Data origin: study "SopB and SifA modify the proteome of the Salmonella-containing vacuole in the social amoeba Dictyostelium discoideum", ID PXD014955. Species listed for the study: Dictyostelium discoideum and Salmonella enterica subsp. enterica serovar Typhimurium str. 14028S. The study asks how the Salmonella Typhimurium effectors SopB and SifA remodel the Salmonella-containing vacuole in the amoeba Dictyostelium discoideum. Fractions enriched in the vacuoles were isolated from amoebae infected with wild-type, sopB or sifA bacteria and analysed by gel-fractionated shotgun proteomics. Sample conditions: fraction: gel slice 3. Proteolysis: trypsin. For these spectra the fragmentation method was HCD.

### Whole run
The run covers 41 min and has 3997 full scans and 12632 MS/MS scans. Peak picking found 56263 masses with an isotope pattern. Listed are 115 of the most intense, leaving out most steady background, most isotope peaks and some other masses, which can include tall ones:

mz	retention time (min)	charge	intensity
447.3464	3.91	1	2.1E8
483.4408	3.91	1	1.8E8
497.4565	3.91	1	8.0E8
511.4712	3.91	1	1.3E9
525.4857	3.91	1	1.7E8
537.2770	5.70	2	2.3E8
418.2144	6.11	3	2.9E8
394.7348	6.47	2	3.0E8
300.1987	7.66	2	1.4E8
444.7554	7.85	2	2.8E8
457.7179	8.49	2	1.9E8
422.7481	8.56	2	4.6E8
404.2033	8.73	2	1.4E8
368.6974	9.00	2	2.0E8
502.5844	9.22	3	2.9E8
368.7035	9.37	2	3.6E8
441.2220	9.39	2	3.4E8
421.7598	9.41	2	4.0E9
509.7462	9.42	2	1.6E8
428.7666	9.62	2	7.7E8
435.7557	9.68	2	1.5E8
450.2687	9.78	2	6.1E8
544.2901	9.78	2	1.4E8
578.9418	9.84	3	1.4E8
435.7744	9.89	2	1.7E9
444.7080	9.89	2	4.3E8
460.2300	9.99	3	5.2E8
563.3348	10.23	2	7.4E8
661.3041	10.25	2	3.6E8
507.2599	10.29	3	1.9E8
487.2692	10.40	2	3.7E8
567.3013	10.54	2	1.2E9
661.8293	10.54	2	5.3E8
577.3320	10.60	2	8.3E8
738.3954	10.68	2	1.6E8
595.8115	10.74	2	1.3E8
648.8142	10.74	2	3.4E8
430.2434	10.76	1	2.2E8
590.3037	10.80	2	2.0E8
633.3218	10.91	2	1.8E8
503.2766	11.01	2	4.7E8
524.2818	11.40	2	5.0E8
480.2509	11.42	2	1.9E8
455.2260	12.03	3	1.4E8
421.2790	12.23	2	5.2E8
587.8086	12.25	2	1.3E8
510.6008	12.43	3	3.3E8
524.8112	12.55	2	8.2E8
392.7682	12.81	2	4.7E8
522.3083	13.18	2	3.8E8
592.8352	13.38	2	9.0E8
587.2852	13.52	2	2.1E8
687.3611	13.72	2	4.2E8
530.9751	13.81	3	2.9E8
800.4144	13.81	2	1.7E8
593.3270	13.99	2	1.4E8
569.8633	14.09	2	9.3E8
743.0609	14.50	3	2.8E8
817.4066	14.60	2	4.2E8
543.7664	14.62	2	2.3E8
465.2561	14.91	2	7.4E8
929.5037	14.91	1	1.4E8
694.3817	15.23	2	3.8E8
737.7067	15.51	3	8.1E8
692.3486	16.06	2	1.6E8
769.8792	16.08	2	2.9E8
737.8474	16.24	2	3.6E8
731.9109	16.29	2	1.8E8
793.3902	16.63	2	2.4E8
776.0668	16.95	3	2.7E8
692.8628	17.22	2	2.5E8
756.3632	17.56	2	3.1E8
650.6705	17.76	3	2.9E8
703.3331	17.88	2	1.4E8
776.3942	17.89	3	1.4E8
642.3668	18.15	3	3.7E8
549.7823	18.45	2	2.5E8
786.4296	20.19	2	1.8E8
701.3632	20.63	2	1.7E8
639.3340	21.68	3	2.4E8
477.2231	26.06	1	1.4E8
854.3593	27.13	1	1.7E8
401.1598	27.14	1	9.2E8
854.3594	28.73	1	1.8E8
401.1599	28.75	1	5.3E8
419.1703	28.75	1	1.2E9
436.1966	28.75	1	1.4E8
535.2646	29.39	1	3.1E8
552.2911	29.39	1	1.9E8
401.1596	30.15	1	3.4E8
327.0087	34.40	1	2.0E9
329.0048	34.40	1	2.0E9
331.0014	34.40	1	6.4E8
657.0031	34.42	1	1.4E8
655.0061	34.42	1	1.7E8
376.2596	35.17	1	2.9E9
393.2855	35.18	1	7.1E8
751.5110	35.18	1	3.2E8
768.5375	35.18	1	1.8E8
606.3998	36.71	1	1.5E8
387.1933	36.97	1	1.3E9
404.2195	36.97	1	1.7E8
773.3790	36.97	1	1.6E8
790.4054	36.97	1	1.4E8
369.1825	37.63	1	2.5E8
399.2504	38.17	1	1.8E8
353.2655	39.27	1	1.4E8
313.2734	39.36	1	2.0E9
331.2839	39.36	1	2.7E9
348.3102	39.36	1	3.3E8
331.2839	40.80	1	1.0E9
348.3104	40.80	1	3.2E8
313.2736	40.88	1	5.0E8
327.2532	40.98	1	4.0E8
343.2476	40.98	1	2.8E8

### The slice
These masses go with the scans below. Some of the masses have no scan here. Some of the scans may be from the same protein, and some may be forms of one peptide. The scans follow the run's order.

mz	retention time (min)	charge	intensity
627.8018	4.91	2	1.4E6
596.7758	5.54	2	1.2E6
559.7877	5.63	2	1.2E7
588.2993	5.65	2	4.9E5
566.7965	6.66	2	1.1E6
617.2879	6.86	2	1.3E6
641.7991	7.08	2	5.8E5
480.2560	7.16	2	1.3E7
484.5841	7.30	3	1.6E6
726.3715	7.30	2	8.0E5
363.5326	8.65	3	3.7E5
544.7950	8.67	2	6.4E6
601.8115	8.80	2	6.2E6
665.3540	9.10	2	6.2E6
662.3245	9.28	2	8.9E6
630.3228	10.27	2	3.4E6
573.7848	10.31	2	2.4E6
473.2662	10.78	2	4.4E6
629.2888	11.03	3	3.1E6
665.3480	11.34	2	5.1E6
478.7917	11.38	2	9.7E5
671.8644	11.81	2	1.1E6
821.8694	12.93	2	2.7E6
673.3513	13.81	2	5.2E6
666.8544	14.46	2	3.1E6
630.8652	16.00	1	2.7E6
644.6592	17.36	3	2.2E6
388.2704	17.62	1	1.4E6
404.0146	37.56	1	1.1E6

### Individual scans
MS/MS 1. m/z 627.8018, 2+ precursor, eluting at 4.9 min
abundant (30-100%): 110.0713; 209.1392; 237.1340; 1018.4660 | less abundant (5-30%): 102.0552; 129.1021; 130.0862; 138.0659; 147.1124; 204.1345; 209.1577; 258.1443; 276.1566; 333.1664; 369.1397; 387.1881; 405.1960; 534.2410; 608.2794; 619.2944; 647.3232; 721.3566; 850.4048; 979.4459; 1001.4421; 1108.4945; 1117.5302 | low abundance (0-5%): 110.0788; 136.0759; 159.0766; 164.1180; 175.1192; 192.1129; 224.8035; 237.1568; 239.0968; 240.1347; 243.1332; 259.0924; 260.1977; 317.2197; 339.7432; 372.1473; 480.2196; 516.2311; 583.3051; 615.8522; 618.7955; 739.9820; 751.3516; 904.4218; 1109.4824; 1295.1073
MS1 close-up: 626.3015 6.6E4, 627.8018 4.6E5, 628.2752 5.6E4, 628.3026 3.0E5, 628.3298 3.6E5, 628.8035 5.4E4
Matched peaks:
  147.11 y1 +K
  276.16 y2 +E
  405.20 y3 +E
  534.24 y4 +E
  647.32 y5 +L
  904.42 y7 +EQ
  1018.47 y8 +N
  1117.53 y9 +V
  237.13 b2 +HV
  480.22 b4 +NE
  608.28 b5 +Q
  721.36 b6 +L
  850.40 b7 +E
  979.45 b8 +E
  1108.49 b9 +E
  129.10 y1-H2O
  130.09 y1-NH3
  258.14 y2-H2O
  387.19 y3-H2O
  516.23 y4-H2O
  1001.44 y8-NH3
  333.17 b3-H2O
  209.14 a2
  618.80 parent-H2O(2+)
  619.29 parent-NH3(2+)
  243.13 internal-LE
  259.09 internal-EE
  102.06 imm. E
  110.07 imm. H
First choice: HVNEQLEEEK
Confidence: high
Source protein: Myosin-2 heavy chain (mhcA, P08799)

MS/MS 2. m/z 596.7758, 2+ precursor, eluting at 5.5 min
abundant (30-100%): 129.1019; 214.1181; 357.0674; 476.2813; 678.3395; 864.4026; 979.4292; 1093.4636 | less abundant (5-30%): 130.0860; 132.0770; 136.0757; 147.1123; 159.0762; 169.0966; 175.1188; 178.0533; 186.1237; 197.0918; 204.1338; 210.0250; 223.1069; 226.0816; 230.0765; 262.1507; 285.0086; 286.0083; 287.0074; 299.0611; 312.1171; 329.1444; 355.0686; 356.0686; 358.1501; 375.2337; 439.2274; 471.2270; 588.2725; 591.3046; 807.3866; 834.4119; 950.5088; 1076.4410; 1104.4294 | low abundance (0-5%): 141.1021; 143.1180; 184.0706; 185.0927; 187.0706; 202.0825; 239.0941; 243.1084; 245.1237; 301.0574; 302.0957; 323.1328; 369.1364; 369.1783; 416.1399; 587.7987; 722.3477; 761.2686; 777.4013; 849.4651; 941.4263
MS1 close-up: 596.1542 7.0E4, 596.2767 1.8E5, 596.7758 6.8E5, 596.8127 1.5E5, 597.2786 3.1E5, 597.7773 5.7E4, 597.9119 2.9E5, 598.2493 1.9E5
Matched peaks:
  175.12 y1 +R
  262.15 y2 +S
  375.23 y3 +I
  476.28 y4 +T
  591.30 y5 +D
  678.34 y6 +S
  807.39 y7 +Q[Deamidated]
  864.40 y8 +G
  979.43 y9 +D
  1093.46 y10 +N
  214.12 b2 +VN
  329.14 b3 +D
  245.12 y2-NH3
  1076.44 y10-NH3
  197.09 b2-NH3
  312.12 b3-NH3
  369.14 b4-NH3
  186.12 a2
  159.08 internal-GQ[Deamidated]-CO
  187.07 internal-GQ[Deamidated]
  202.08 internal-ND-CO
  230.08 internal-ND
  302.10 internal-DGQ[Deamidated]
  416.14 internal-NDGQ[Deamidated]
First choice: VNDGQ[Deamidated]SDTISR
Confidence: high
Source protein: Myosin-2 heavy chain (mhcA, P08799)

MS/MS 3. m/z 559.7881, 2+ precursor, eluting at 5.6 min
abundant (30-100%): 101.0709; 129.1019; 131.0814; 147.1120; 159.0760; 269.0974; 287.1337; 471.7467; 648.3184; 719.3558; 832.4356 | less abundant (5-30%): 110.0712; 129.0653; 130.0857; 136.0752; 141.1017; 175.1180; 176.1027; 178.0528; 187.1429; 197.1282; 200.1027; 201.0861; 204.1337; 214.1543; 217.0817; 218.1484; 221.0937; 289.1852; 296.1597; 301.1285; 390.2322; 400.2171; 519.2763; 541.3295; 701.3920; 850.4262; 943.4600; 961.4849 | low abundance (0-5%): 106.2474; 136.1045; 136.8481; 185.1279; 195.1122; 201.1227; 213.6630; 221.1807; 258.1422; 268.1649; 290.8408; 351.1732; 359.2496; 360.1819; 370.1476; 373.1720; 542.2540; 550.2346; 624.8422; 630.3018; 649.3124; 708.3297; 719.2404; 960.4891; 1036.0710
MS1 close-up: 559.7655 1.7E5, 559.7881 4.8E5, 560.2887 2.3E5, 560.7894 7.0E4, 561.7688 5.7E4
Matched peaks:
  147.11 y1 +K
  218.15 y2 +A
  289.19 y3 +A
  390.23 y4 +T
  519.28 y5 +E
  648.32 y6 +E
  719.36 y7 +A
  360.18 y7(2+)
  832.44 y8 +L
  960.49 y9 +Q
  159.08 b2 +SA
  287.13 b3 +Q
  400.22 b4 +L
  129.10 y1-H2O
  130.09 y1-NH3
  201.12 y2-NH3
  630.30 y6-H2O
  351.17 y7-H2O(2+)
  943.46 y9-NH3
  471.75 y9-H2O(2+)
  131.08 a2
  185.13 internal-LA
  200.10 internal-AQ
  201.09 internal-AE
  373.17 internal-ETAA
  101.07 imm. Q
First choice: SAQLAEETAAK
Confidence: high
Source protein: Myosin-2 heavy chain (mhcA, P08799)

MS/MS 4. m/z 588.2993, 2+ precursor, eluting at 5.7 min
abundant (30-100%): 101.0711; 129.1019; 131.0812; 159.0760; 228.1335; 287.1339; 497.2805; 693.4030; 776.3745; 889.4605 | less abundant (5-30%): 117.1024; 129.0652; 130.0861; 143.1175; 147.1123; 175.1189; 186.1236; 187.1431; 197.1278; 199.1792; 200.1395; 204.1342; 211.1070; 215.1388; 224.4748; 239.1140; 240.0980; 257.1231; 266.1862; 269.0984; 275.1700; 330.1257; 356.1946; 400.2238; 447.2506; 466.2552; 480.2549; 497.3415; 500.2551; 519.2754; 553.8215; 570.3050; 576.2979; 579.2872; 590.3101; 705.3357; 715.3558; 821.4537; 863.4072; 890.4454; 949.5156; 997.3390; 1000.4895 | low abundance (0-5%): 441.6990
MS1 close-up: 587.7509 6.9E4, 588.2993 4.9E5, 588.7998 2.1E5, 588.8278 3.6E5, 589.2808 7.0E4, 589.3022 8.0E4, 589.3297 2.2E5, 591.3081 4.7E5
Matched peaks: no ion series assigned
First choice: none found

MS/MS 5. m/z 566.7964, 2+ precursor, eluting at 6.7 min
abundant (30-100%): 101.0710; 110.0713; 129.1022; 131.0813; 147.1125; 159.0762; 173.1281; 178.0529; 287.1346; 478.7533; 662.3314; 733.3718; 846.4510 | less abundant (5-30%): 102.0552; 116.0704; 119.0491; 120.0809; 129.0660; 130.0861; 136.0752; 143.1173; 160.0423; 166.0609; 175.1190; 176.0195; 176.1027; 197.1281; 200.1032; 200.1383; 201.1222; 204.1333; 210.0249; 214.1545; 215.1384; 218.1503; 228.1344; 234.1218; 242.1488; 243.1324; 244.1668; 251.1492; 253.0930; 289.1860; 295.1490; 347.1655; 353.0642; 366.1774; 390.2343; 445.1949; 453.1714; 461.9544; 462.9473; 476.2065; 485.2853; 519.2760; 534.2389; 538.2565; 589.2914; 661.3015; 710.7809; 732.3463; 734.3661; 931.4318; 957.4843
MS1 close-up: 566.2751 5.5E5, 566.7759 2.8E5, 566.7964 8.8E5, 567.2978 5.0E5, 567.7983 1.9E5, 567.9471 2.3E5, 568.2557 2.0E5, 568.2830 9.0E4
Compared with scan 3, the neutral mass is about 14.02 Da heavier. The peaks in common include that scan's b2, b3, y1, y2, y3, y4 and y5. Shifted by that mass: that scan's y6 to 662.33, y7 to 733.37, y8 to 846.45.
Matched peaks:
  147.11 y1 +K
  218.15 y2 +A
  289.19 y3 +A
  390.23 y4 +T
  519.28 y5 +E
  662.33 y6 +E[Methyl]
  733.37 y7 +A
  846.45 y8 +L
  159.08 b2 +SA
  287.13 b3 +Q
  129.10 y1-H2O
  130.09 y1-NH3
  200.14 y2-H2O
  201.12 y2-NH3
  957.48 y9-NH3
  478.75 y9-H2O(2+)
  131.08 a2
  445.19 internal-AE[Methyl]ET
  101.07 imm. Q
  102.06 imm. E
First choice: SAQLAE[Methyl]ETAAK
Confidence: fairly high
Source protein: Myosin-2 heavy chain (mhcA, P08799)

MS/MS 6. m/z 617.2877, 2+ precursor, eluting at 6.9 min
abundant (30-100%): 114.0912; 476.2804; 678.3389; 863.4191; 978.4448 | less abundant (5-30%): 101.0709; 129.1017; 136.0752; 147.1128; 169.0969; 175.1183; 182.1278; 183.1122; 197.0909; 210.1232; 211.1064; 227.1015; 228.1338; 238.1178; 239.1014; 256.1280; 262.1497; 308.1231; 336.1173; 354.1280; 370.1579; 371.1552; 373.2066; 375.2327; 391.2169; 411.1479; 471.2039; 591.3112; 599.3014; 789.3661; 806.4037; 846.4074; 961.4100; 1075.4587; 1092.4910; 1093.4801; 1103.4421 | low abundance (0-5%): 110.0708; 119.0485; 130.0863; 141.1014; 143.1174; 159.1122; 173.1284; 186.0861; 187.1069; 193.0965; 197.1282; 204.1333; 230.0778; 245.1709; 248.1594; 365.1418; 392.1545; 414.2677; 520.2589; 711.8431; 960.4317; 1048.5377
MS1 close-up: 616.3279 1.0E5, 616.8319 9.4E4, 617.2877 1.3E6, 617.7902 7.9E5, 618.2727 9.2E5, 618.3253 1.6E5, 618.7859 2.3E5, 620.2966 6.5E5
Matched peaks:
  175.12 y1 +R
  262.15 y2 +S
  375.23 y3 +I
  476.28 y4 +T
  591.31 y5 +D
  678.34 y6 +S
  806.40 y7 +Q
  863.42 y8 +G
  978.44 y9 +D
  1092.49 y10 +N
  256.13 b2 +[Acetyl]-VN
  371.16 b3 +D
  789.37 y7-NH3
  960.43 y9-H2O
  961.41 y9-NH3
  1075.46 y10-NH3
  238.12 b2-H2O
  239.10 b2-NH3
  354.13 b3-NH3
  411.15 b4-NH3
  114.09 a1
  228.13 a2
  186.09 internal-GQ
  230.08 internal-ND
  101.07 imm. Q
First choice: [Acetyl]-VNDGQSDTISR
Confidence: very low
Source protein: Myosin-2 heavy chain (mhcA, P08799), if the peptide is right

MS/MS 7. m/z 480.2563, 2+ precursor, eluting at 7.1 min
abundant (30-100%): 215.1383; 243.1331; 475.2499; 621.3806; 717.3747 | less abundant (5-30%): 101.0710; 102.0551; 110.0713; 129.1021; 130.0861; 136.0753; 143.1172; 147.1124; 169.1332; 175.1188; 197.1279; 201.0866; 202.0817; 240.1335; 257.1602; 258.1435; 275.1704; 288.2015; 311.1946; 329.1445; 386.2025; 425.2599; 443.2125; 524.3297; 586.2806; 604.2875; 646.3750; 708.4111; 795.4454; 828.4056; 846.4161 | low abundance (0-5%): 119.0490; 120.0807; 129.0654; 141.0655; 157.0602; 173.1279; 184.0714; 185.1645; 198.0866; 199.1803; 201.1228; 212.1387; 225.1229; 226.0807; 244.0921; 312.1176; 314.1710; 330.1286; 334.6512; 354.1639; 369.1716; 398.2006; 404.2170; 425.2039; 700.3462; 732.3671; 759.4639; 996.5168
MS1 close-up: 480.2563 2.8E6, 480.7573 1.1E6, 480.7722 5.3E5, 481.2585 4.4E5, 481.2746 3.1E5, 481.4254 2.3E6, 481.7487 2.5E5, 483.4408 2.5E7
Matched peaks:
  147.11 y1 +K
  275.17 y2 +Q
  404.22 y3 +E
  475.25 y4 +A
  604.29 y5 +E
  717.37 y6 +L
  846.42 y7 +E
  243.13 b2 +LE
  129.10 y1-H2O
  130.09 y1-NH3
  257.16 y2-H2O
  258.14 y2-NH3
  386.20 y3-H2O
  586.28 y5-H2O
  700.35 y6-NH3
  828.41 y7-H2O
  225.12 b2-H2O
  215.14 a2
  201.09 internal-EA
  312.12 internal-EAE-H2O
  314.17 internal-LEA
  329.14 internal-AEQ
  330.13 internal-EAE
  443.21 internal-ELEA
  101.07 imm. Q
  102.06 imm. E
First choice: LELEAEQK
Confidence: high
Source protein: Myosin-2 heavy chain (mhcA, P08799)

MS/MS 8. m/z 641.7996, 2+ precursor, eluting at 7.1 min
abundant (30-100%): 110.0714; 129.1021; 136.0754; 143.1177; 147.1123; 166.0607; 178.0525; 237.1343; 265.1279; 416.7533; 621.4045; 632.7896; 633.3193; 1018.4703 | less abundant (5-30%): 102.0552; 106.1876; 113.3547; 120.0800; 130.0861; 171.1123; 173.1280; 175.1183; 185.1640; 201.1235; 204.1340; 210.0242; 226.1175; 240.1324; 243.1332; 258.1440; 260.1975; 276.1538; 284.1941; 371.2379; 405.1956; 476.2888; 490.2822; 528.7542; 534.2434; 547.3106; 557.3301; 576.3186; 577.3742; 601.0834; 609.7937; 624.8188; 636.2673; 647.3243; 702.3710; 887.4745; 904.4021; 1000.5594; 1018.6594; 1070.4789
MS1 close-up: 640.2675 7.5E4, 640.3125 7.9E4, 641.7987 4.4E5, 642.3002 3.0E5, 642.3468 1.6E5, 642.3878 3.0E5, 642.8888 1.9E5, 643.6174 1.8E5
Compared with scan 1, this peptide measures about 28.00 Da heavier. Shared peaks include that scan's y1, y2, y3, y4, y5 and y8. Shifted by that mass: that scan's b2 to 265.13, b5 to 636.27.
Matched peaks:
  147.11 y1 +K
  276.15 y2 +E
  405.20 y3 +E
  534.24 y4 +E
  647.32 y5 +L
  1018.47 y8 +NEQ
  166.06 b1 +[Formyl]-H
  265.13 b2 +V
  636.27 b5 +NEQ
  129.10 y1-H2O
  130.09 y1-NH3
  258.14 y2-H2O
  237.13 a2
  632.79 parent-H2O(2+)
  243.13 internal-LE
  102.06 imm. E
  110.07 imm. H
First choice: [Formyl]-HVNEQLEEEK
Confidence: fairly high
Source protein: Myosin-2 heavy chain (mhcA, P08799)

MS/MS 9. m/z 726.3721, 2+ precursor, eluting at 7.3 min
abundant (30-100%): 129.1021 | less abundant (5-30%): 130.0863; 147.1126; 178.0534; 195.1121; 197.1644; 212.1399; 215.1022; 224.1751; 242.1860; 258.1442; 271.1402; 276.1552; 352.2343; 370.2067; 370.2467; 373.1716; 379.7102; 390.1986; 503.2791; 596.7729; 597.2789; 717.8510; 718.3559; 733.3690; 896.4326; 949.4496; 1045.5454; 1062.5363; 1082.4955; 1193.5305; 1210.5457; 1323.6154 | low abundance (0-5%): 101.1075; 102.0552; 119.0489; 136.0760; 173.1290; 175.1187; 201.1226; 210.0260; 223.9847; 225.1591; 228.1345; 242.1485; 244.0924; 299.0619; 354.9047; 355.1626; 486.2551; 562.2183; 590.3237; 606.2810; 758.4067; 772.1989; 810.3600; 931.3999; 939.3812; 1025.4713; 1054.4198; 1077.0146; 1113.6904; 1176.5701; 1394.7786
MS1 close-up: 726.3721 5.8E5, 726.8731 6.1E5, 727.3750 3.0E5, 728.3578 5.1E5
Matched peaks:
  147.11 y1 +K
  276.16 y2 +E
  390.20 y3 +N
  503.28 y4 +L
  733.37 y6 +TE
  896.43 y7 +Y
  1025.47 y8 +E
  1082.50 y9 +G
  1210.55 y10 +Q
  242.19 b2 +KL
  370.25 b3 +Q
  949.45 b8
  1062.54 b9 +L
  1176.57 b10 +N
  129.10 y1-H2O
  130.09 y1-NH3
  258.14 y2-H2O
  373.17 y3-NH3
  486.26 y4-NH3
  1193.53 y10-NH3
  596.77 y10-H2O(2+)
  597.28 y10-NH3(2+)
  224.18 b2-H2O
  225.16 b2-NH3
  352.23 b3-H2O
  101.11 a1
  717.85 parent-NH3(2+)
  228.13 internal-LN
  242.15 internal-LQ
  244.09 internal-NE
  102.06 imm. E
  136.08 imm. Y
First choice: KLQGEYTELNEK
Confidence: high
Source protein: Myosin-2 heavy chain (mhcA, P08799)

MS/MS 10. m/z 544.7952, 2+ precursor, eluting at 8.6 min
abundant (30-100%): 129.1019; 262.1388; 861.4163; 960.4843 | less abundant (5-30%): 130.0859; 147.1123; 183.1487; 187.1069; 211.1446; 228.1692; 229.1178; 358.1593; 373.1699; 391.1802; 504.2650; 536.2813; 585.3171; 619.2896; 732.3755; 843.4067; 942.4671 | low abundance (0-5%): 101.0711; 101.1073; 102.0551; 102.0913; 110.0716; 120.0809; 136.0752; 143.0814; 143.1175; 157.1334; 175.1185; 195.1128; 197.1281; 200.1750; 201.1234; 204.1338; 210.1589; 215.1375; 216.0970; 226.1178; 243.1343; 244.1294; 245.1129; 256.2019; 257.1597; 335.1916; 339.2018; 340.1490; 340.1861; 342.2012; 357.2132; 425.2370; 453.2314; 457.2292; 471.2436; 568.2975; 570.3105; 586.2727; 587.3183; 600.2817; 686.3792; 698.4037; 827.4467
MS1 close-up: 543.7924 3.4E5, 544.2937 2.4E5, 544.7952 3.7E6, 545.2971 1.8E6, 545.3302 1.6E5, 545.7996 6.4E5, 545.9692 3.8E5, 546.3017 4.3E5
Matched peaks:
  147.11 y1 +K
  262.14 y2 +D
  391.18 y3 +E
  504.27 y4 +L
  619.29 y5 +D
  732.38 y6 +L
  861.42 y7 +E
  960.48 y8 +V
  228.17 b2 +KV
  357.21 b3 +E
  585.32 b5 +LD
  698.40 b6 +L
  827.45 b7 +E
  942.47 b8 +D
  129.10 y1-H2O
  130.09 y1-NH3
  244.13 y2-H2O
  245.11 y2-NH3
  373.17 y3-H2O
  843.41 y7-H2O
  210.16 b2-H2O
  211.14 b2-NH3
  339.20 b3-H2O
  340.19 b3-NH3
  568.30 b5-NH3
  101.11 a1
  200.18 a2
  536.28 parent-NH3(2+)
  201.12 internal-VE-CO
  215.14 internal-EL-CO
  229.12 internal-VE
  243.13 internal-EL
  340.15 internal-ELD-H2O
  342.20 internal-VEL
  358.16 internal-ELD
  457.23 internal-VELD
  471.24 internal-ELDL
  102.06 imm. E
First choice: KVELDLEDK
Confidence: high
Source protein: Myosin-2 heavy chain (mhcA, P08799)

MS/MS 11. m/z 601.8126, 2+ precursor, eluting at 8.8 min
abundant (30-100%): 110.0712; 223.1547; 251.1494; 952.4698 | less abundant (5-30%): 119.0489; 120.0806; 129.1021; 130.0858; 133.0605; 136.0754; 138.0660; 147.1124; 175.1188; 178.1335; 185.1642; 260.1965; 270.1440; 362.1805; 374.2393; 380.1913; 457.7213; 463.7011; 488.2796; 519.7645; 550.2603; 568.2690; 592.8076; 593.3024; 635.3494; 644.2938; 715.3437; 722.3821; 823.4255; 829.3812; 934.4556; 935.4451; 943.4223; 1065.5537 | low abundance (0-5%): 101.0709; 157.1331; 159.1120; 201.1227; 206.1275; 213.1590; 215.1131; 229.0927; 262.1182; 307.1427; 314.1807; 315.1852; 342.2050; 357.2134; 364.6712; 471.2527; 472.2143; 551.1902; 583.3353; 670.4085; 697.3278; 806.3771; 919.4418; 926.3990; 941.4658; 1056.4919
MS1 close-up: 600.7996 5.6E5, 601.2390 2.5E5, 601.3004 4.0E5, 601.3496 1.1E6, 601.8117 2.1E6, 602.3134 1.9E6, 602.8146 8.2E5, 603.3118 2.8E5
Matched peaks:
  147.11 y1 +K
  260.20 y2 +L
  374.24 y3 +N
  488.28 y4 +N
  635.35 y5 +F
  722.38 y6 +S
  823.43 y7 +T
  952.47 y8 +E
  1065.55 y9 +L
  251.15 b2 +HL
  380.19 b3 +E
  568.27 b5 +TS
  715.34 b6 +F
  829.38 b7 +N
  943.42 b8 +N
  472.21 b8(2+)
  129.10 y1-H2O
  130.09 y1-NH3
  357.21 y3-NH3
  471.25 y4-NH3
  934.46 y8-H2O
  935.45 y8-NH3
  362.18 b3-H2O
  550.26 b5-H2O
  697.33 b6-H2O
  926.40 b8-NH3
  463.70 b8-NH3(2+)
  223.15 a2
  592.81 parent-H2O(2+)
  593.30 parent-NH3(2+)
  229.09 internal-NN
  262.12 internal-FN
  110.07 imm. H
  120.08 imm. F
First choice: HLETSFNNLK
Confidence: high
Source protein: Myosin-2 heavy chain (mhcA, P08799)

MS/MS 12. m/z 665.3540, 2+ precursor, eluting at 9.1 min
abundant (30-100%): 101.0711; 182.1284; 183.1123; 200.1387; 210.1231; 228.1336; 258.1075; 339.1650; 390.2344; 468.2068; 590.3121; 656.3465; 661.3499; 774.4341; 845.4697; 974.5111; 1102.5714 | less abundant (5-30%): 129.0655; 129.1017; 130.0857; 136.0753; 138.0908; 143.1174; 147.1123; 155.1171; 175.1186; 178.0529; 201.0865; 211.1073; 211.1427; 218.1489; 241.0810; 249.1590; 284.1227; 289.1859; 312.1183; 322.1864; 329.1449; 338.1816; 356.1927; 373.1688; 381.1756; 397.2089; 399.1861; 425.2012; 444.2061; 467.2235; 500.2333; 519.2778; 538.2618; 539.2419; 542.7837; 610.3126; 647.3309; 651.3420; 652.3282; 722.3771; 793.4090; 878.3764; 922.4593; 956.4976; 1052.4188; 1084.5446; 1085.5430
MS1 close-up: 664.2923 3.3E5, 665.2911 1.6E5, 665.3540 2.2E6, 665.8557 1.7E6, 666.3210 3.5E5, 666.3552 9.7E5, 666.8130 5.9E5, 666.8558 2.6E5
Matched peaks:
  147.11 y1 +K
  218.15 y2 +A
  289.19 y3 +A
  390.23 y4 +T
  519.28 y5 +E
  590.31 y6 +A
  661.35 y7 +A
  774.43 y8 +L
  845.47 y9 +A
  974.51 y10 +E
  1102.57 y11 +Q
  228.13 b2 +QV
  356.19 b3 +Q
  129.10 y1-H2O
  130.09 y1-NH3
  956.50 y10-H2O
  1085.54 y11-NH3
  542.78 y11-H2O(2+)
  210.12 b2-H2O
  211.11 b2-NH3
  338.18 b3-H2O
  339.17 b3-NH3
  467.22 b4-H2O
  468.21 b4-NH3
  538.26 b5-H2O
  539.24 b5-NH3
  651.34 b6-H2O
  652.33 b6-NH3
  722.38 b7-H2O
  922.46 b9-H2O
  101.07 a1
  200.14 a2
  656.35 parent-H2O(2+)
  201.09 internal-EA
  258.11 internal-QE
  329.14 internal-QEA
  373.17 internal-AAET
First choice: QVQEALAAETAAK
Confidence: high
Source protein: Myosin-2 heavy chain (mhcA, P08799)

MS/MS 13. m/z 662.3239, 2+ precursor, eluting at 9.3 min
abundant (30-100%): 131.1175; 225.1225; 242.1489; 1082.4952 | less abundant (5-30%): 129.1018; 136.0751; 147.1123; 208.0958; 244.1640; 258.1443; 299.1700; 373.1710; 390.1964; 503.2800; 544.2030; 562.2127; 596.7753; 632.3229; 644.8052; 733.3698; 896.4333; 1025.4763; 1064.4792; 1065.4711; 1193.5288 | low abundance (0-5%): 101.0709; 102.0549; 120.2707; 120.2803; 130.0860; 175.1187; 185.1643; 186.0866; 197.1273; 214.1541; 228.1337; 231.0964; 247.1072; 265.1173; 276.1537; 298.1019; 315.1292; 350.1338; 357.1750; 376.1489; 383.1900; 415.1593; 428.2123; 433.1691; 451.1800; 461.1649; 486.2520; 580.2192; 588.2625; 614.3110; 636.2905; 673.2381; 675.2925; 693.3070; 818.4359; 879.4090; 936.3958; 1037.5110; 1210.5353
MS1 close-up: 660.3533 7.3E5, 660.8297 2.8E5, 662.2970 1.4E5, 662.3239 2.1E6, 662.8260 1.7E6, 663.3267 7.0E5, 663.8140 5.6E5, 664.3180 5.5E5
Against scan 9, the neutral mass is about 128.10 Da lighter. Recurring here: that scan's y1, y2, y3, y4, y6, y7, y8 and y9. Shifted by that mass: scan 9's b3 to 242.15 (b2 here).
Matched peaks:
  147.11 y1 +K
  276.15 y2 +E
  390.20 y3 +N
  503.28 y4 +L
  632.32 y5 +E
  733.37 y6 +T
  896.43 y7 +Y
  1025.48 y8 +E
  1082.50 y9 +G
  242.15 b2 +LQ
  299.17 b3 +G
  428.21 b4 +E
  129.10 y1-H2O
  130.09 y1-NH3
  258.14 y2-H2O
  373.17 y3-NH3
  486.25 y4-NH3
  614.31 y5-H2O
  879.41 y7-NH3
  1064.48 y9-H2O
  1065.47 y9-NH3
  1193.53 y10-NH3
  596.78 y10-H2O(2+)
  225.12 b2-NH3
  675.29 b6-NH3
  214.15 a2
  186.09 internal-QG
  228.13 internal-LN
  231.10 internal-TE
  247.11 internal-YT-H2O
  265.12 internal-YT
  315.13 internal-QGE
  350.13 internal-GEY
  357.18 internal-ELN
  451.18 internal-GEYT
  101.07 imm. Q
  102.05 imm. E
  136.08 imm. Y
First choice: LQGEYTELNEK
Confidence: high
Source protein: Myosin-2 heavy chain (mhcA, P08799)

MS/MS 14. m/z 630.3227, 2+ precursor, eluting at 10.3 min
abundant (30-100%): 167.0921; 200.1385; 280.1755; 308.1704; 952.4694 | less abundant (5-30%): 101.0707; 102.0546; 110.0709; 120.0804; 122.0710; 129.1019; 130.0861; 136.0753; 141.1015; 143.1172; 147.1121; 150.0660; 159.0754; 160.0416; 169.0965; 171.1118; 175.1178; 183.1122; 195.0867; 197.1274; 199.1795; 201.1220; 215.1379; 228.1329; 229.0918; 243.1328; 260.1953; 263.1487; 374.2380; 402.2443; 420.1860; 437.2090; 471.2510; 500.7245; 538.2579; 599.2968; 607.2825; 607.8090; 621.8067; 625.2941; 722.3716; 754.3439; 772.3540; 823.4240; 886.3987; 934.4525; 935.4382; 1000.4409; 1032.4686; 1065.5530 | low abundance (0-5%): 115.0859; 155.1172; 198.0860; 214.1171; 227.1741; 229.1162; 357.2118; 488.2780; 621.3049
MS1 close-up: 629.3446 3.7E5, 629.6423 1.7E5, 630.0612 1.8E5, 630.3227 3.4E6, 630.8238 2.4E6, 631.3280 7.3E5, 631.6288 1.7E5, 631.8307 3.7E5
Against scan 11, the neutral mass is about 57.02 Da heavier. The peaks in common include that scan's y1, y2, y3, y4, y6, y7, y8 and y9. Shifted by that mass: scan 11's b2 to 308.17, b3 to 437.21, b5 to 625.29, b6 to 772.35, b7 to 886.40.
Matched peaks:
  147.11 y1 +K
  260.20 y2 +L
  374.24 y3 +N
  488.28 y4 +N
  722.37 y6 +SF
  823.42 y7 +T
  952.47 y8 +E
  1065.55 y9 +L
  308.17 b2 +H[Carbamidomethyl]L
  437.21 b3 +E
  538.26 b4 +T
  625.29 b5 +S
  772.35 b6 +F
  886.40 b7 +N
  1000.44 b8 +N
  500.72 b8(2+)
  129.10 y1-H2O
  130.09 y1-NH3
  357.21 y3-NH3
  471.25 y4-NH3
  934.45 y8-H2O
  935.44 y8-NH3
  607.28 b5-H2O
  754.34 b6-H2O
  167.09 a1
  280.18 a2
  621.30 parent-H2O(2+)
  621.81 parent-NH3(2+)
  200.14 internal-NL-CO
  215.14 internal-LE-CO
  228.13 internal-NL
  229.09 internal-NN
  243.13 internal-LE
  102.05 imm. E
  110.07 imm. H
  120.08 imm. F
First choice: H[Carbamidomethyl]LETSFNNLK
Confidence: medium
Could also be: [Carbamidomethyl]-HLETSFNNLK (very low)
Too few site-determining ions to place the modification firmly.
Source protein: Myosin-2 heavy chain (mhcA, P08799)

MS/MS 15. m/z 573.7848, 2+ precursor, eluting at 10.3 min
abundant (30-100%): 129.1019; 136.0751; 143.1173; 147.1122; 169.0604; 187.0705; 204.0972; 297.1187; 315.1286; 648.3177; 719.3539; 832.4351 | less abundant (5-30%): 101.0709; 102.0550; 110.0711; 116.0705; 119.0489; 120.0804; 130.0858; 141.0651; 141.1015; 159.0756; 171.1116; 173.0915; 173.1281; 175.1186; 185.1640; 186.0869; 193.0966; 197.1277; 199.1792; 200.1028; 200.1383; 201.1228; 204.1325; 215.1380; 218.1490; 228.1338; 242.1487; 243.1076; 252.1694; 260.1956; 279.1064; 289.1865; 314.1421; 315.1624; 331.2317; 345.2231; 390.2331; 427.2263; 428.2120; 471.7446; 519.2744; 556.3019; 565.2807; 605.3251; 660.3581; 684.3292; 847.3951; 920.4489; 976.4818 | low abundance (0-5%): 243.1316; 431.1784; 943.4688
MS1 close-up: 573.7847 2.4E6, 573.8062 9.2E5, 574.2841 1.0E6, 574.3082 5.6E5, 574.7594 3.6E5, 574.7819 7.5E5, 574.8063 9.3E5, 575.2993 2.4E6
Compared with scan 3, the neutral mass is about 27.99 Da heavier. Shared peaks include scan 3's y1, y2, y3, y4, y5, y6, y7 and y8. Moved by the same mass: scan 3's b2 to 187.07, b3 to 315.13, b4 to 428.21.
Matched peaks:
  147.11 y1 +K
  218.15 y2 +A
  289.19 y3 +A
  390.23 y4 +T
  519.27 y5 +E
  648.32 y6 +E
  719.35 y7 +A
  832.44 y8 +L
  187.07 b2 +[Formyl]-SA
  315.13 b3 +Q
  428.21 b4 +L
  129.10 y1-H2O
  130.09 y1-NH3
  200.14 y2-H2O
  201.12 y2-NH3
  943.47 y9-NH3
  471.74 y9-H2O(2+)
  169.06 b2-H2O
  297.12 b3-H2O
  159.08 a2
  173.09 internal-TA
  200.10 internal-AQ
  242.15 internal-QL
  431.18 internal-AEET
  101.07 imm. Q
  102.06 imm. E
First choice: [Formyl]-SAQLAEETAAK
Confidence: fairly high
Could also be: S[Formyl]AQLAEETAAK (very low)
Too few site-determining ions to place the modification firmly.
Source protein: Myosin-2 heavy chain (mhcA, P08799)

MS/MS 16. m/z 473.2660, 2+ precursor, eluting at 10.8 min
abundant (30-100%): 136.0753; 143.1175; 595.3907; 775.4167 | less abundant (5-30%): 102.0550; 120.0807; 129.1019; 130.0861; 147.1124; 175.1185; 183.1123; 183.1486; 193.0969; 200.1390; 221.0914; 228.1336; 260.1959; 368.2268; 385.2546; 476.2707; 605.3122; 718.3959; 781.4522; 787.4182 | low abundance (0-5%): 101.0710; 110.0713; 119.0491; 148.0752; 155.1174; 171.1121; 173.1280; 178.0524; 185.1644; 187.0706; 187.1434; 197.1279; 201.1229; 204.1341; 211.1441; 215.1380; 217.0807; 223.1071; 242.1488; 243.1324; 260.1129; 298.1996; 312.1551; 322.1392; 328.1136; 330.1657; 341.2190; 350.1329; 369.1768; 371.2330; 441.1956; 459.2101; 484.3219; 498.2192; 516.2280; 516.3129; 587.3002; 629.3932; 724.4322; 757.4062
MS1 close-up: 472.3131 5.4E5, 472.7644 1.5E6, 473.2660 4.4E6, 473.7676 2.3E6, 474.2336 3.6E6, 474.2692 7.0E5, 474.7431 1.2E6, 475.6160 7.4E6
Matched peaks:
  147.11 y1 +K
  260.20 y2 +L
  476.27 y4 +SE
  605.31 y5 +E
  718.40 y6 +L
  775.42 y7 +G
  171.11 b1 +[Carbamidomethyl]-L
  228.13 b2 +G
  341.22 b3 +L
  129.10 y1-H2O
  130.09 y1-NH3
  587.30 y5-H2O
  757.41 y7-H2O
  143.12 a1
  200.14 a2
  215.14 internal-LE-CO
  217.08 internal-ES
  243.13 internal-LE
  312.16 internal-LES-H2O
  330.17 internal-LES
  459.21 internal-LESE
  102.06 imm. E
First choice: [Carbamidomethyl]-LGLESELK
Confidence: fairly high
Source protein: Myosin-2 heavy chain (mhcA, P08799)

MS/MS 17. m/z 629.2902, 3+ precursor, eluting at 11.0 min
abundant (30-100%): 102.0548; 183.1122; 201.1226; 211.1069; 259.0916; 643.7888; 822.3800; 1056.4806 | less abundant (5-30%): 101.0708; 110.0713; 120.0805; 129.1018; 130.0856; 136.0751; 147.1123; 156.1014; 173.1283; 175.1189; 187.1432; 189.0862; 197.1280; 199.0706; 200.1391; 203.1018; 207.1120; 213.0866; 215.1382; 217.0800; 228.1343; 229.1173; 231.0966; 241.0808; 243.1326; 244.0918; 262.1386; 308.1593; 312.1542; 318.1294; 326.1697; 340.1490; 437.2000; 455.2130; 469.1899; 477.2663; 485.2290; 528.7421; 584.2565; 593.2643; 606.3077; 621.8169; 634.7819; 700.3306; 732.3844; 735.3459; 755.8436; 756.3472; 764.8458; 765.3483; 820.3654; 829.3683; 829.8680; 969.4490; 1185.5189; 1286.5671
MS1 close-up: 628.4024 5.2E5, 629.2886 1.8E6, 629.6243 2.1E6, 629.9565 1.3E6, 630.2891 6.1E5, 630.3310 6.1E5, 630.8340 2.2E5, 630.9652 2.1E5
Matched peaks:
  147.11 y1 +K
  262.14 y2 +D
  477.27 y4 +SK
  606.31 y5 +E
  735.35 y6 +E
  822.38 y7 +S
  969.45 y8 +F
  485.23 y8(2+)
  1056.48 y9 +S
  528.74 y9(2+)
  1185.52 y10 +E
  593.26 y10(2+)
  1286.57 y11 +T
  643.79 y11(2+)
  700.33 y12(2+) +L
  764.85 y13(2+) +E
  829.37 y14(2+) +E
  229.12 b2 +EV
  129.10 y1-H2O
  130.09 y1-NH3
  584.26 y10-H2O(2+)
  634.78 y11-H2O(2+)
  755.84 y13-H2O(2+)
  820.37 y14-H2O(2+)
  211.11 b2-H2O
  340.15 b3-H2O
  469.19 b4-H2O
  102.05 a1
  201.12 a2
  187.14 internal-LT-CO
  189.09 internal-ES-CO
  197.13 internal-LT-H2O
  199.07 internal-ES-H2O
  203.10 internal-TE-CO
  213.09 internal-TE-H2O
  215.14 internal-LT
  217.08 internal-ES
  231.10 internal-TE
  241.08 internal-EE-H2O
  243.13 internal-EL
  259.09 internal-EE
  318.13 internal-TES
  120.08 imm. F
  756.35 y13-H2O(2+)+i
  765.35 y13(2+)+i
  829.87 y14(2+)+i
First choice: EVEELTESFSEESKDK
Confidence: high
Source protein: Myosin-2 heavy chain (mhcA, P08799)

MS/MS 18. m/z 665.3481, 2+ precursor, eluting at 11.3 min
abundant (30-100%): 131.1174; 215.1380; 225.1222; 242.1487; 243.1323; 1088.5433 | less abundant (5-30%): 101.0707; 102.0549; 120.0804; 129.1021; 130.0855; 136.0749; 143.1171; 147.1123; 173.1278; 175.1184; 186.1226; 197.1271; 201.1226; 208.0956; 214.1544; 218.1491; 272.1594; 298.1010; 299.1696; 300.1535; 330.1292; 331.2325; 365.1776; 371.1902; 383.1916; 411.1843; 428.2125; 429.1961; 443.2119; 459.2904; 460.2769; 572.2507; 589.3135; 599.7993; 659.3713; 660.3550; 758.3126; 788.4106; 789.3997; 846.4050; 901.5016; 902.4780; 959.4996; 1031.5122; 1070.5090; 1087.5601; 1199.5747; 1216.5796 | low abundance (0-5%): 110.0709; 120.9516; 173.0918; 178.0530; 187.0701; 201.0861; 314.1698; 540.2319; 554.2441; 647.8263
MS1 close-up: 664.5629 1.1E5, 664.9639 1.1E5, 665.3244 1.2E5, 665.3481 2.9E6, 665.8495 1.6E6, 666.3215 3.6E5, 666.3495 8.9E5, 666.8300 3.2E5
Matched peaks:
  147.11 y1 +K
  218.15 y2 +A
  331.23 y3 +L
  460.28 y4 +Q[Deamidated]
  589.31 y5 +E
  660.36 y6 +A
  789.40 y7 +E
  902.48 y8 +L
  1031.51 y9 +E
  1088.54 y10 +G
  242.15 b2 +LQ
  299.17 b3 +G
  428.21 b4 +E
  129.10 y1-H2O
  130.09 y1-NH3
  201.12 y2-NH3
  1199.57 y11-NH3
  599.80 y11-H2O(2+)
  225.12 b2-NH3
  411.18 b4-NH3
  214.15 a2
  173.09 internal-EA-CO
  187.07 internal-GE
  201.09 internal-EA
  215.14 internal-EL-CO
  243.13 internal-EL
  300.15 internal-GEL
  314.17 internal-LEA
  330.13 internal-EAE
  429.20 internal-GELE
  443.21 internal-ELEA
  101.07 imm. Q
  102.05 imm. E
First choice: LQGELEAEQ[Deamidated]LAK
Confidence: fairly high
Source protein: Myosin-2 heavy chain (mhcA, P08799)

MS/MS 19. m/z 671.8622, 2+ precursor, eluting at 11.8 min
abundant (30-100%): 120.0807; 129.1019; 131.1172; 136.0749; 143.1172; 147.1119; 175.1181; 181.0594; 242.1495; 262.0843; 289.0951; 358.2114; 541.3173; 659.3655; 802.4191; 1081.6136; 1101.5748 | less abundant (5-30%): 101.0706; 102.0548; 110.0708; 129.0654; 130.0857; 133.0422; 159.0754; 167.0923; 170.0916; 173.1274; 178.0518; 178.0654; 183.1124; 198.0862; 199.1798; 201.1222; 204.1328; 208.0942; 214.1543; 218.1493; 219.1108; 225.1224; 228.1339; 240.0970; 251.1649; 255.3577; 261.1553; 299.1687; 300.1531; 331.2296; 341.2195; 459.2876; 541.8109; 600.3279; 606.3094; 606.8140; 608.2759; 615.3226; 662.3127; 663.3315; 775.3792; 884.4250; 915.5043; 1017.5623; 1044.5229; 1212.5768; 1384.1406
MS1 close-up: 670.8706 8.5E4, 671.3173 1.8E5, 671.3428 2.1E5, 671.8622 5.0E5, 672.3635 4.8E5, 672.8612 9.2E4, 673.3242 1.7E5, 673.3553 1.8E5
Against scan 18, the neutral mass is about 13.03 Da heavier. The peaks in common include scan 18's b2, b3, y1, y2 and y3. Shifted by that mass: scan 18's y7 to 802.42, y8 to 915.50, y10 to 1101.57.
Matched peaks:
  147.11 y1 +K
  218.15 y2 +A
  331.23 y3 +L
  459.29 y4 +Q
  659.37 y6 +AE
  802.42 y7 +E[Methyl]
  915.50 y8 +L
  1101.57 y10 +GE
  615.32 y11(2+) +Q
  242.15 b2 +LQ
  299.17 b3 +G
  884.43 b8
  129.10 y1-H2O
  130.09 y1-NH3
  201.12 y2-NH3
  1212.58 y11-NH3
  606.31 y11-H2O(2+)
  606.81 y11-NH3(2+)
  225.12 b2-NH3
  214.15 a2
  663.33 parent-NH3(2+)
  300.15 internal-GEL
  101.07 imm. Q
  102.05 imm. E
First choice: LQGELE[Methyl]AEQLAK
Confidence: fairly high
Source protein: Myosin-2 heavy chain (mhcA, P08799)

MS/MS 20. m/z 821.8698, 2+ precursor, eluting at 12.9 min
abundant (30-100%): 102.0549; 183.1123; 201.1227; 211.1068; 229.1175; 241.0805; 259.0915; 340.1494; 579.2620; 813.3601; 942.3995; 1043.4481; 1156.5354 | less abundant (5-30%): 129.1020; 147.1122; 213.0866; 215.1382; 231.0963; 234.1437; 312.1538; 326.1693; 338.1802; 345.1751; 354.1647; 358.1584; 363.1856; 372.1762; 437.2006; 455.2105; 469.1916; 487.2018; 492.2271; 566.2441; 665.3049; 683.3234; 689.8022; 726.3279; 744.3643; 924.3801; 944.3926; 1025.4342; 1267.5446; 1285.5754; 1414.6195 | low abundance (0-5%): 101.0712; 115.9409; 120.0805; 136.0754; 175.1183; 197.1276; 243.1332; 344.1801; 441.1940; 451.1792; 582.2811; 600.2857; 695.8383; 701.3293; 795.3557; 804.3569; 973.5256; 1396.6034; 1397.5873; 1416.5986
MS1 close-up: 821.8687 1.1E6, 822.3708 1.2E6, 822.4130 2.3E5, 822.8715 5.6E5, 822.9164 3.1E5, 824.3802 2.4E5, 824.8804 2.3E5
Against scan 17, the neutral mass is about 243.12 Da lighter. Shared peaks include that scan's b2 and y1. Shifted by that mass: scan 17's y4 to 234.14 (y2 here), y5 to 363.19 (y3 here), y6 to 492.23 (y4 here), y7 to 579.26 (y5 here), y8 to 726.33 (y6 here).
Matched peaks:
  147.11 y1 +K
  234.14 y2 +S
  363.19 y3 +E
  492.23 y4 +E
  579.26 y5 +S
  726.33 y6 +F
  813.36 y7 +S
  942.40 y8 +E
  1043.45 y9 +T
  1156.54 y10 +L
  1285.58 y11 +E
  1414.62 y12 +E
  229.12 b2 +EV
  358.16 b3 +E
  487.20 b4 +E
  600.29 b5 +L
  701.33 b6 +T
  129.10 y1-H2O
  345.18 y3-H2O
  795.36 y7-H2O
  1025.43 y9-H2O
  1396.60 y12-H2O
  1397.59 y12-NH3
  211.11 b2-H2O
  340.15 b3-H2O
  469.19 b4-H2O
  582.28 b5-H2O
  683.32 b6-H2O
  102.05 a1
  201.12 a2
  197.13 internal-LT-H2O
  213.09 internal-TE-H2O
  215.14 internal-LT
  231.10 internal-TE
  241.08 internal-EE-H2O
  243.13 internal-EL
  259.09 internal-EE
  326.17 internal-ELT-H2O
  344.18 internal-ELT
  354.16 internal-EEL-H2O
  372.18 internal-EEL
  451.18 internal-ESFS
  120.08 imm. F
First choice: EVEELTESFSEESK
Confidence: high
Source protein: Myosin-2 heavy chain (mhcA, P08799)

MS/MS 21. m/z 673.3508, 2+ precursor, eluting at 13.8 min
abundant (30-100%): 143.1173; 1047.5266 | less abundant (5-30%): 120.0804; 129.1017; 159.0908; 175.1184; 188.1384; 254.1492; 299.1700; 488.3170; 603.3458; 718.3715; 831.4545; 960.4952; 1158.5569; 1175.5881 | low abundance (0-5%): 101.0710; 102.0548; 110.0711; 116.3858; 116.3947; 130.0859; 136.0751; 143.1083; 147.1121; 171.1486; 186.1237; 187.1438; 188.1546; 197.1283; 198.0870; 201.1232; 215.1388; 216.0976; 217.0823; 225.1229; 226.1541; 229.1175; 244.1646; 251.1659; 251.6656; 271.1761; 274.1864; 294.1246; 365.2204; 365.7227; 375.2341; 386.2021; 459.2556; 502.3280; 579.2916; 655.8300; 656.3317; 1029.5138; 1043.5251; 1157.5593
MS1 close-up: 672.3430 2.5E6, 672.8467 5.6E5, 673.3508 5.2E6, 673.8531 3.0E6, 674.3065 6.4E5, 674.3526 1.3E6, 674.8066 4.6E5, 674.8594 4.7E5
Matched peaks:
  175.12 y1 +R
  274.19 y2 +V
  375.23 y3 +T
  488.32 y4 +L
  603.35 y5 +D
  718.37 y6 +D
  831.45 y7 +L
  960.50 y8 +E
  1047.53 y9 +S
  1175.59 y10 +Q
  299.17 b2 +[Carbamidomethyl]-LQ
  386.20 b3 +S
  1029.51 y9-H2O
  1158.56 y10-NH3
  579.29 y10-H2O(2+)
  143.12 a1
  271.18 a2
  187.14 internal-LT-CO
  197.13 internal-LT-H2O
  198.09 internal-QS-H2O
  201.12 internal-TV
  215.14 internal-LT
  216.10 internal-QS
  217.08 internal-SE
  229.12 internal-LD
  101.07 imm. Q
  102.05 imm. E
First choice: [Carbamidomethyl]-LQSELDDLTVR
Confidence: fairly high
Source protein: Myosin-2 heavy chain (mhcA, P08799)

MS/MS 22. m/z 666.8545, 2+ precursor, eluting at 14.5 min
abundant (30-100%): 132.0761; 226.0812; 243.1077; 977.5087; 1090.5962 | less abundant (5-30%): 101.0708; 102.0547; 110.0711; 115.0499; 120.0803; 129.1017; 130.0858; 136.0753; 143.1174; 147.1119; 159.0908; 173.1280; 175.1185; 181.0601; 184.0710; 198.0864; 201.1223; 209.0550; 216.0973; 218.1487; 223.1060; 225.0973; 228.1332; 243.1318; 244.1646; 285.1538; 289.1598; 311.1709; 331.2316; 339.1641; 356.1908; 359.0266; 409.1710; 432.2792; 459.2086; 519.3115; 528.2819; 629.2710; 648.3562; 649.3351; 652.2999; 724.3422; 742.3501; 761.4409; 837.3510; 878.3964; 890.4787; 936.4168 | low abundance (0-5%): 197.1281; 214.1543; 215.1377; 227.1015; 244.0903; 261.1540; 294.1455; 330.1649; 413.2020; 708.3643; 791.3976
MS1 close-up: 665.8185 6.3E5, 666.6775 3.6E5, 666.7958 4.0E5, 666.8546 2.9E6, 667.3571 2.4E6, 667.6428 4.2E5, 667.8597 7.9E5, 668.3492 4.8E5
Matched peaks:
  147.11 y1 +K
  218.15 y2 +A
  331.23 y3 +I
  432.28 y4 +T
  519.31 y5 +S
  648.36 y6 +Q[Deamidated]
  761.44 y7 +L
  890.48 y8 +E
  977.51 y9 +S
  1090.60 y10 +I
  243.11 b2 +NQ
  356.19 b3 +I
  129.10 y1-H2O
  130.09 y1-NH3
  201.12 y2-NH3
  225.10 b2-H2O
  226.08 b2-NH3
  339.16 b3-NH3
  197.13 internal-TI-H2O
  215.14 internal-TI
  243.13 internal-EL
  330.16 internal-ISE
  459.21 internal-SELQ[Deamidated]
  101.07 imm. Q
  102.05 imm. E
First choice: NQISELQ[Deamidated]STIAK
Confidence: high
Source protein: Myosin-2 heavy chain (mhcA, P08799)

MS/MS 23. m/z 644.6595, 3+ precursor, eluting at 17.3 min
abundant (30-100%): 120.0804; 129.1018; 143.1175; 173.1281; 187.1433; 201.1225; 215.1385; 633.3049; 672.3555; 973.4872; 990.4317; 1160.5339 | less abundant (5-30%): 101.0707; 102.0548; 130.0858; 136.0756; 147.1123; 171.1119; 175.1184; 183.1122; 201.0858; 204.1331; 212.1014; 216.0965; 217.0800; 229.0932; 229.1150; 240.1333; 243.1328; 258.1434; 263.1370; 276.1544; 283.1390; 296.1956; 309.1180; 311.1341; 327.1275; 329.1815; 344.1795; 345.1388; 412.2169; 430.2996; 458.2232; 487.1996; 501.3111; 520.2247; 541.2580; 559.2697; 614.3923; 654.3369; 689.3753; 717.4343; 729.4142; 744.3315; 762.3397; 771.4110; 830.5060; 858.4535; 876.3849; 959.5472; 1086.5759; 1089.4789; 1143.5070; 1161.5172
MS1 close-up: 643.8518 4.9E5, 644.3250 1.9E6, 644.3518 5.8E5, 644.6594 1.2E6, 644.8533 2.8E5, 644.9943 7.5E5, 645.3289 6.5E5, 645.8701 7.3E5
Matched peaks:
  147.11 y1 +K
  276.15 y2 +E
  520.22 y4 +DE
  633.30 y5 +L
  762.34 y6 +E
  876.38 y7 +N
  990.43 y8 +N
  1160.53 y10 +AV
  215.14 b2 +TL
  344.18 b3 +E
  559.27 b5 +SQ
  672.36 b6 +L
  771.41 b7 +V
  129.10 y1-H2O
  130.09 y1-NH3
  258.14 y2-H2O
  744.33 y6-H2O
  487.20 y8-NH3(2+)
  1143.51 y10-NH3
  541.26 b5-H2O
  654.34 b6-H2O
  187.14 a2
  143.12 internal-VA-CO
  171.11 internal-VA
  201.12 internal-LD-CO
  216.10 internal-SQ
  217.08 internal-ES
  229.09 internal-NN
  229.12 internal-LD
  243.13 internal-LE
  327.13 internal-ESQ-H2O
  329.18 internal-SQL
  345.14 internal-ESQ
  458.22 internal-LESQ
  101.07 imm. Q
  102.05 imm. E
First choice: TLESQLVAVNNELDEEK via the M+1 peak
Confidence: high
Source protein: Myosin-2 heavy chain (mhcA, P08799)

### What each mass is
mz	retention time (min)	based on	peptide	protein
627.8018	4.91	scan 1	HVNEQLEEEK	mhcA
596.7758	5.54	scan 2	VNDGQ[Deamidated]SDTISR	mhcA
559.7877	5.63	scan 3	SAQLAEETAAK	mhcA
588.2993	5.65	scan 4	unlabelled	-
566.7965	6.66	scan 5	SAQLAE[Methyl]ETAAK	mhcA
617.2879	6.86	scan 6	[Acetyl]-VNDGQSDTISR (only a guess)	mhcA, if the peptide is right
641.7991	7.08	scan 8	[Formyl]-HVNEQLEEEK	mhcA
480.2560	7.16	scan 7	LELEAEQK	mhcA
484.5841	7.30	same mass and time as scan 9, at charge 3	KLQGEYTELNEK	mhcA
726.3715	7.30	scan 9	KLQGEYTELNEK	mhcA
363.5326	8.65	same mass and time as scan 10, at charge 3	KVELDLEDK	mhcA
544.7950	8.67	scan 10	KVELDLEDK	mhcA
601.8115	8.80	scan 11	HLETSFNNLK	mhcA
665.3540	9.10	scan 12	QVQEALAAETAAK	mhcA
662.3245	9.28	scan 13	LQGEYTELNEK	mhcA
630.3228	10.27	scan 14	H[Carbamidomethyl]LETSFNNLK (site uncertain)	mhcA
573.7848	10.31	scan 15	[Formyl]-SAQLAEETAAK (site uncertain)	mhcA
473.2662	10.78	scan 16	[Carbamidomethyl]-LGLESELK	mhcA
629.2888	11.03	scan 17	EVEELTESFSEESKDK	mhcA
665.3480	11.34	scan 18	LQGELEAEQ[Deamidated]LAK	mhcA
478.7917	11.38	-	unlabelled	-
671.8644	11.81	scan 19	LQGELE[Methyl]AEQLAK	mhcA
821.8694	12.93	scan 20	EVEELTESFSEESK	mhcA
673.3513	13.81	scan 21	[Carbamidomethyl]-LQSELDDLTVR	mhcA
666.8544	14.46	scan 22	NQISELQ[Deamidated]STIAK	mhcA
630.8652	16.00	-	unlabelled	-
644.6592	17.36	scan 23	TLESQLVAVNNELDEEK via the M+1 peak	mhcA
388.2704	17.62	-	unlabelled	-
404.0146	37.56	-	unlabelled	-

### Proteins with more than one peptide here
- Scans 1, 2, 3, 5, 7, 8, 9, 10, 11, 12, 13, 14, 15, 16, 17, 18, 19, 20, 21, 22 and 23: 16 peptides of Myosin-2 heavy chain (mhcA, P08799). These scans cover residues 962-972, 983-998, 1008-1018, 1042-1054, 1063-1074, 1091-1107, 1157-1168, 1183-1194, 1203-1222, 1259-1276 and 1286-1303 of its 2116 residues. Scan 6 may belong here too.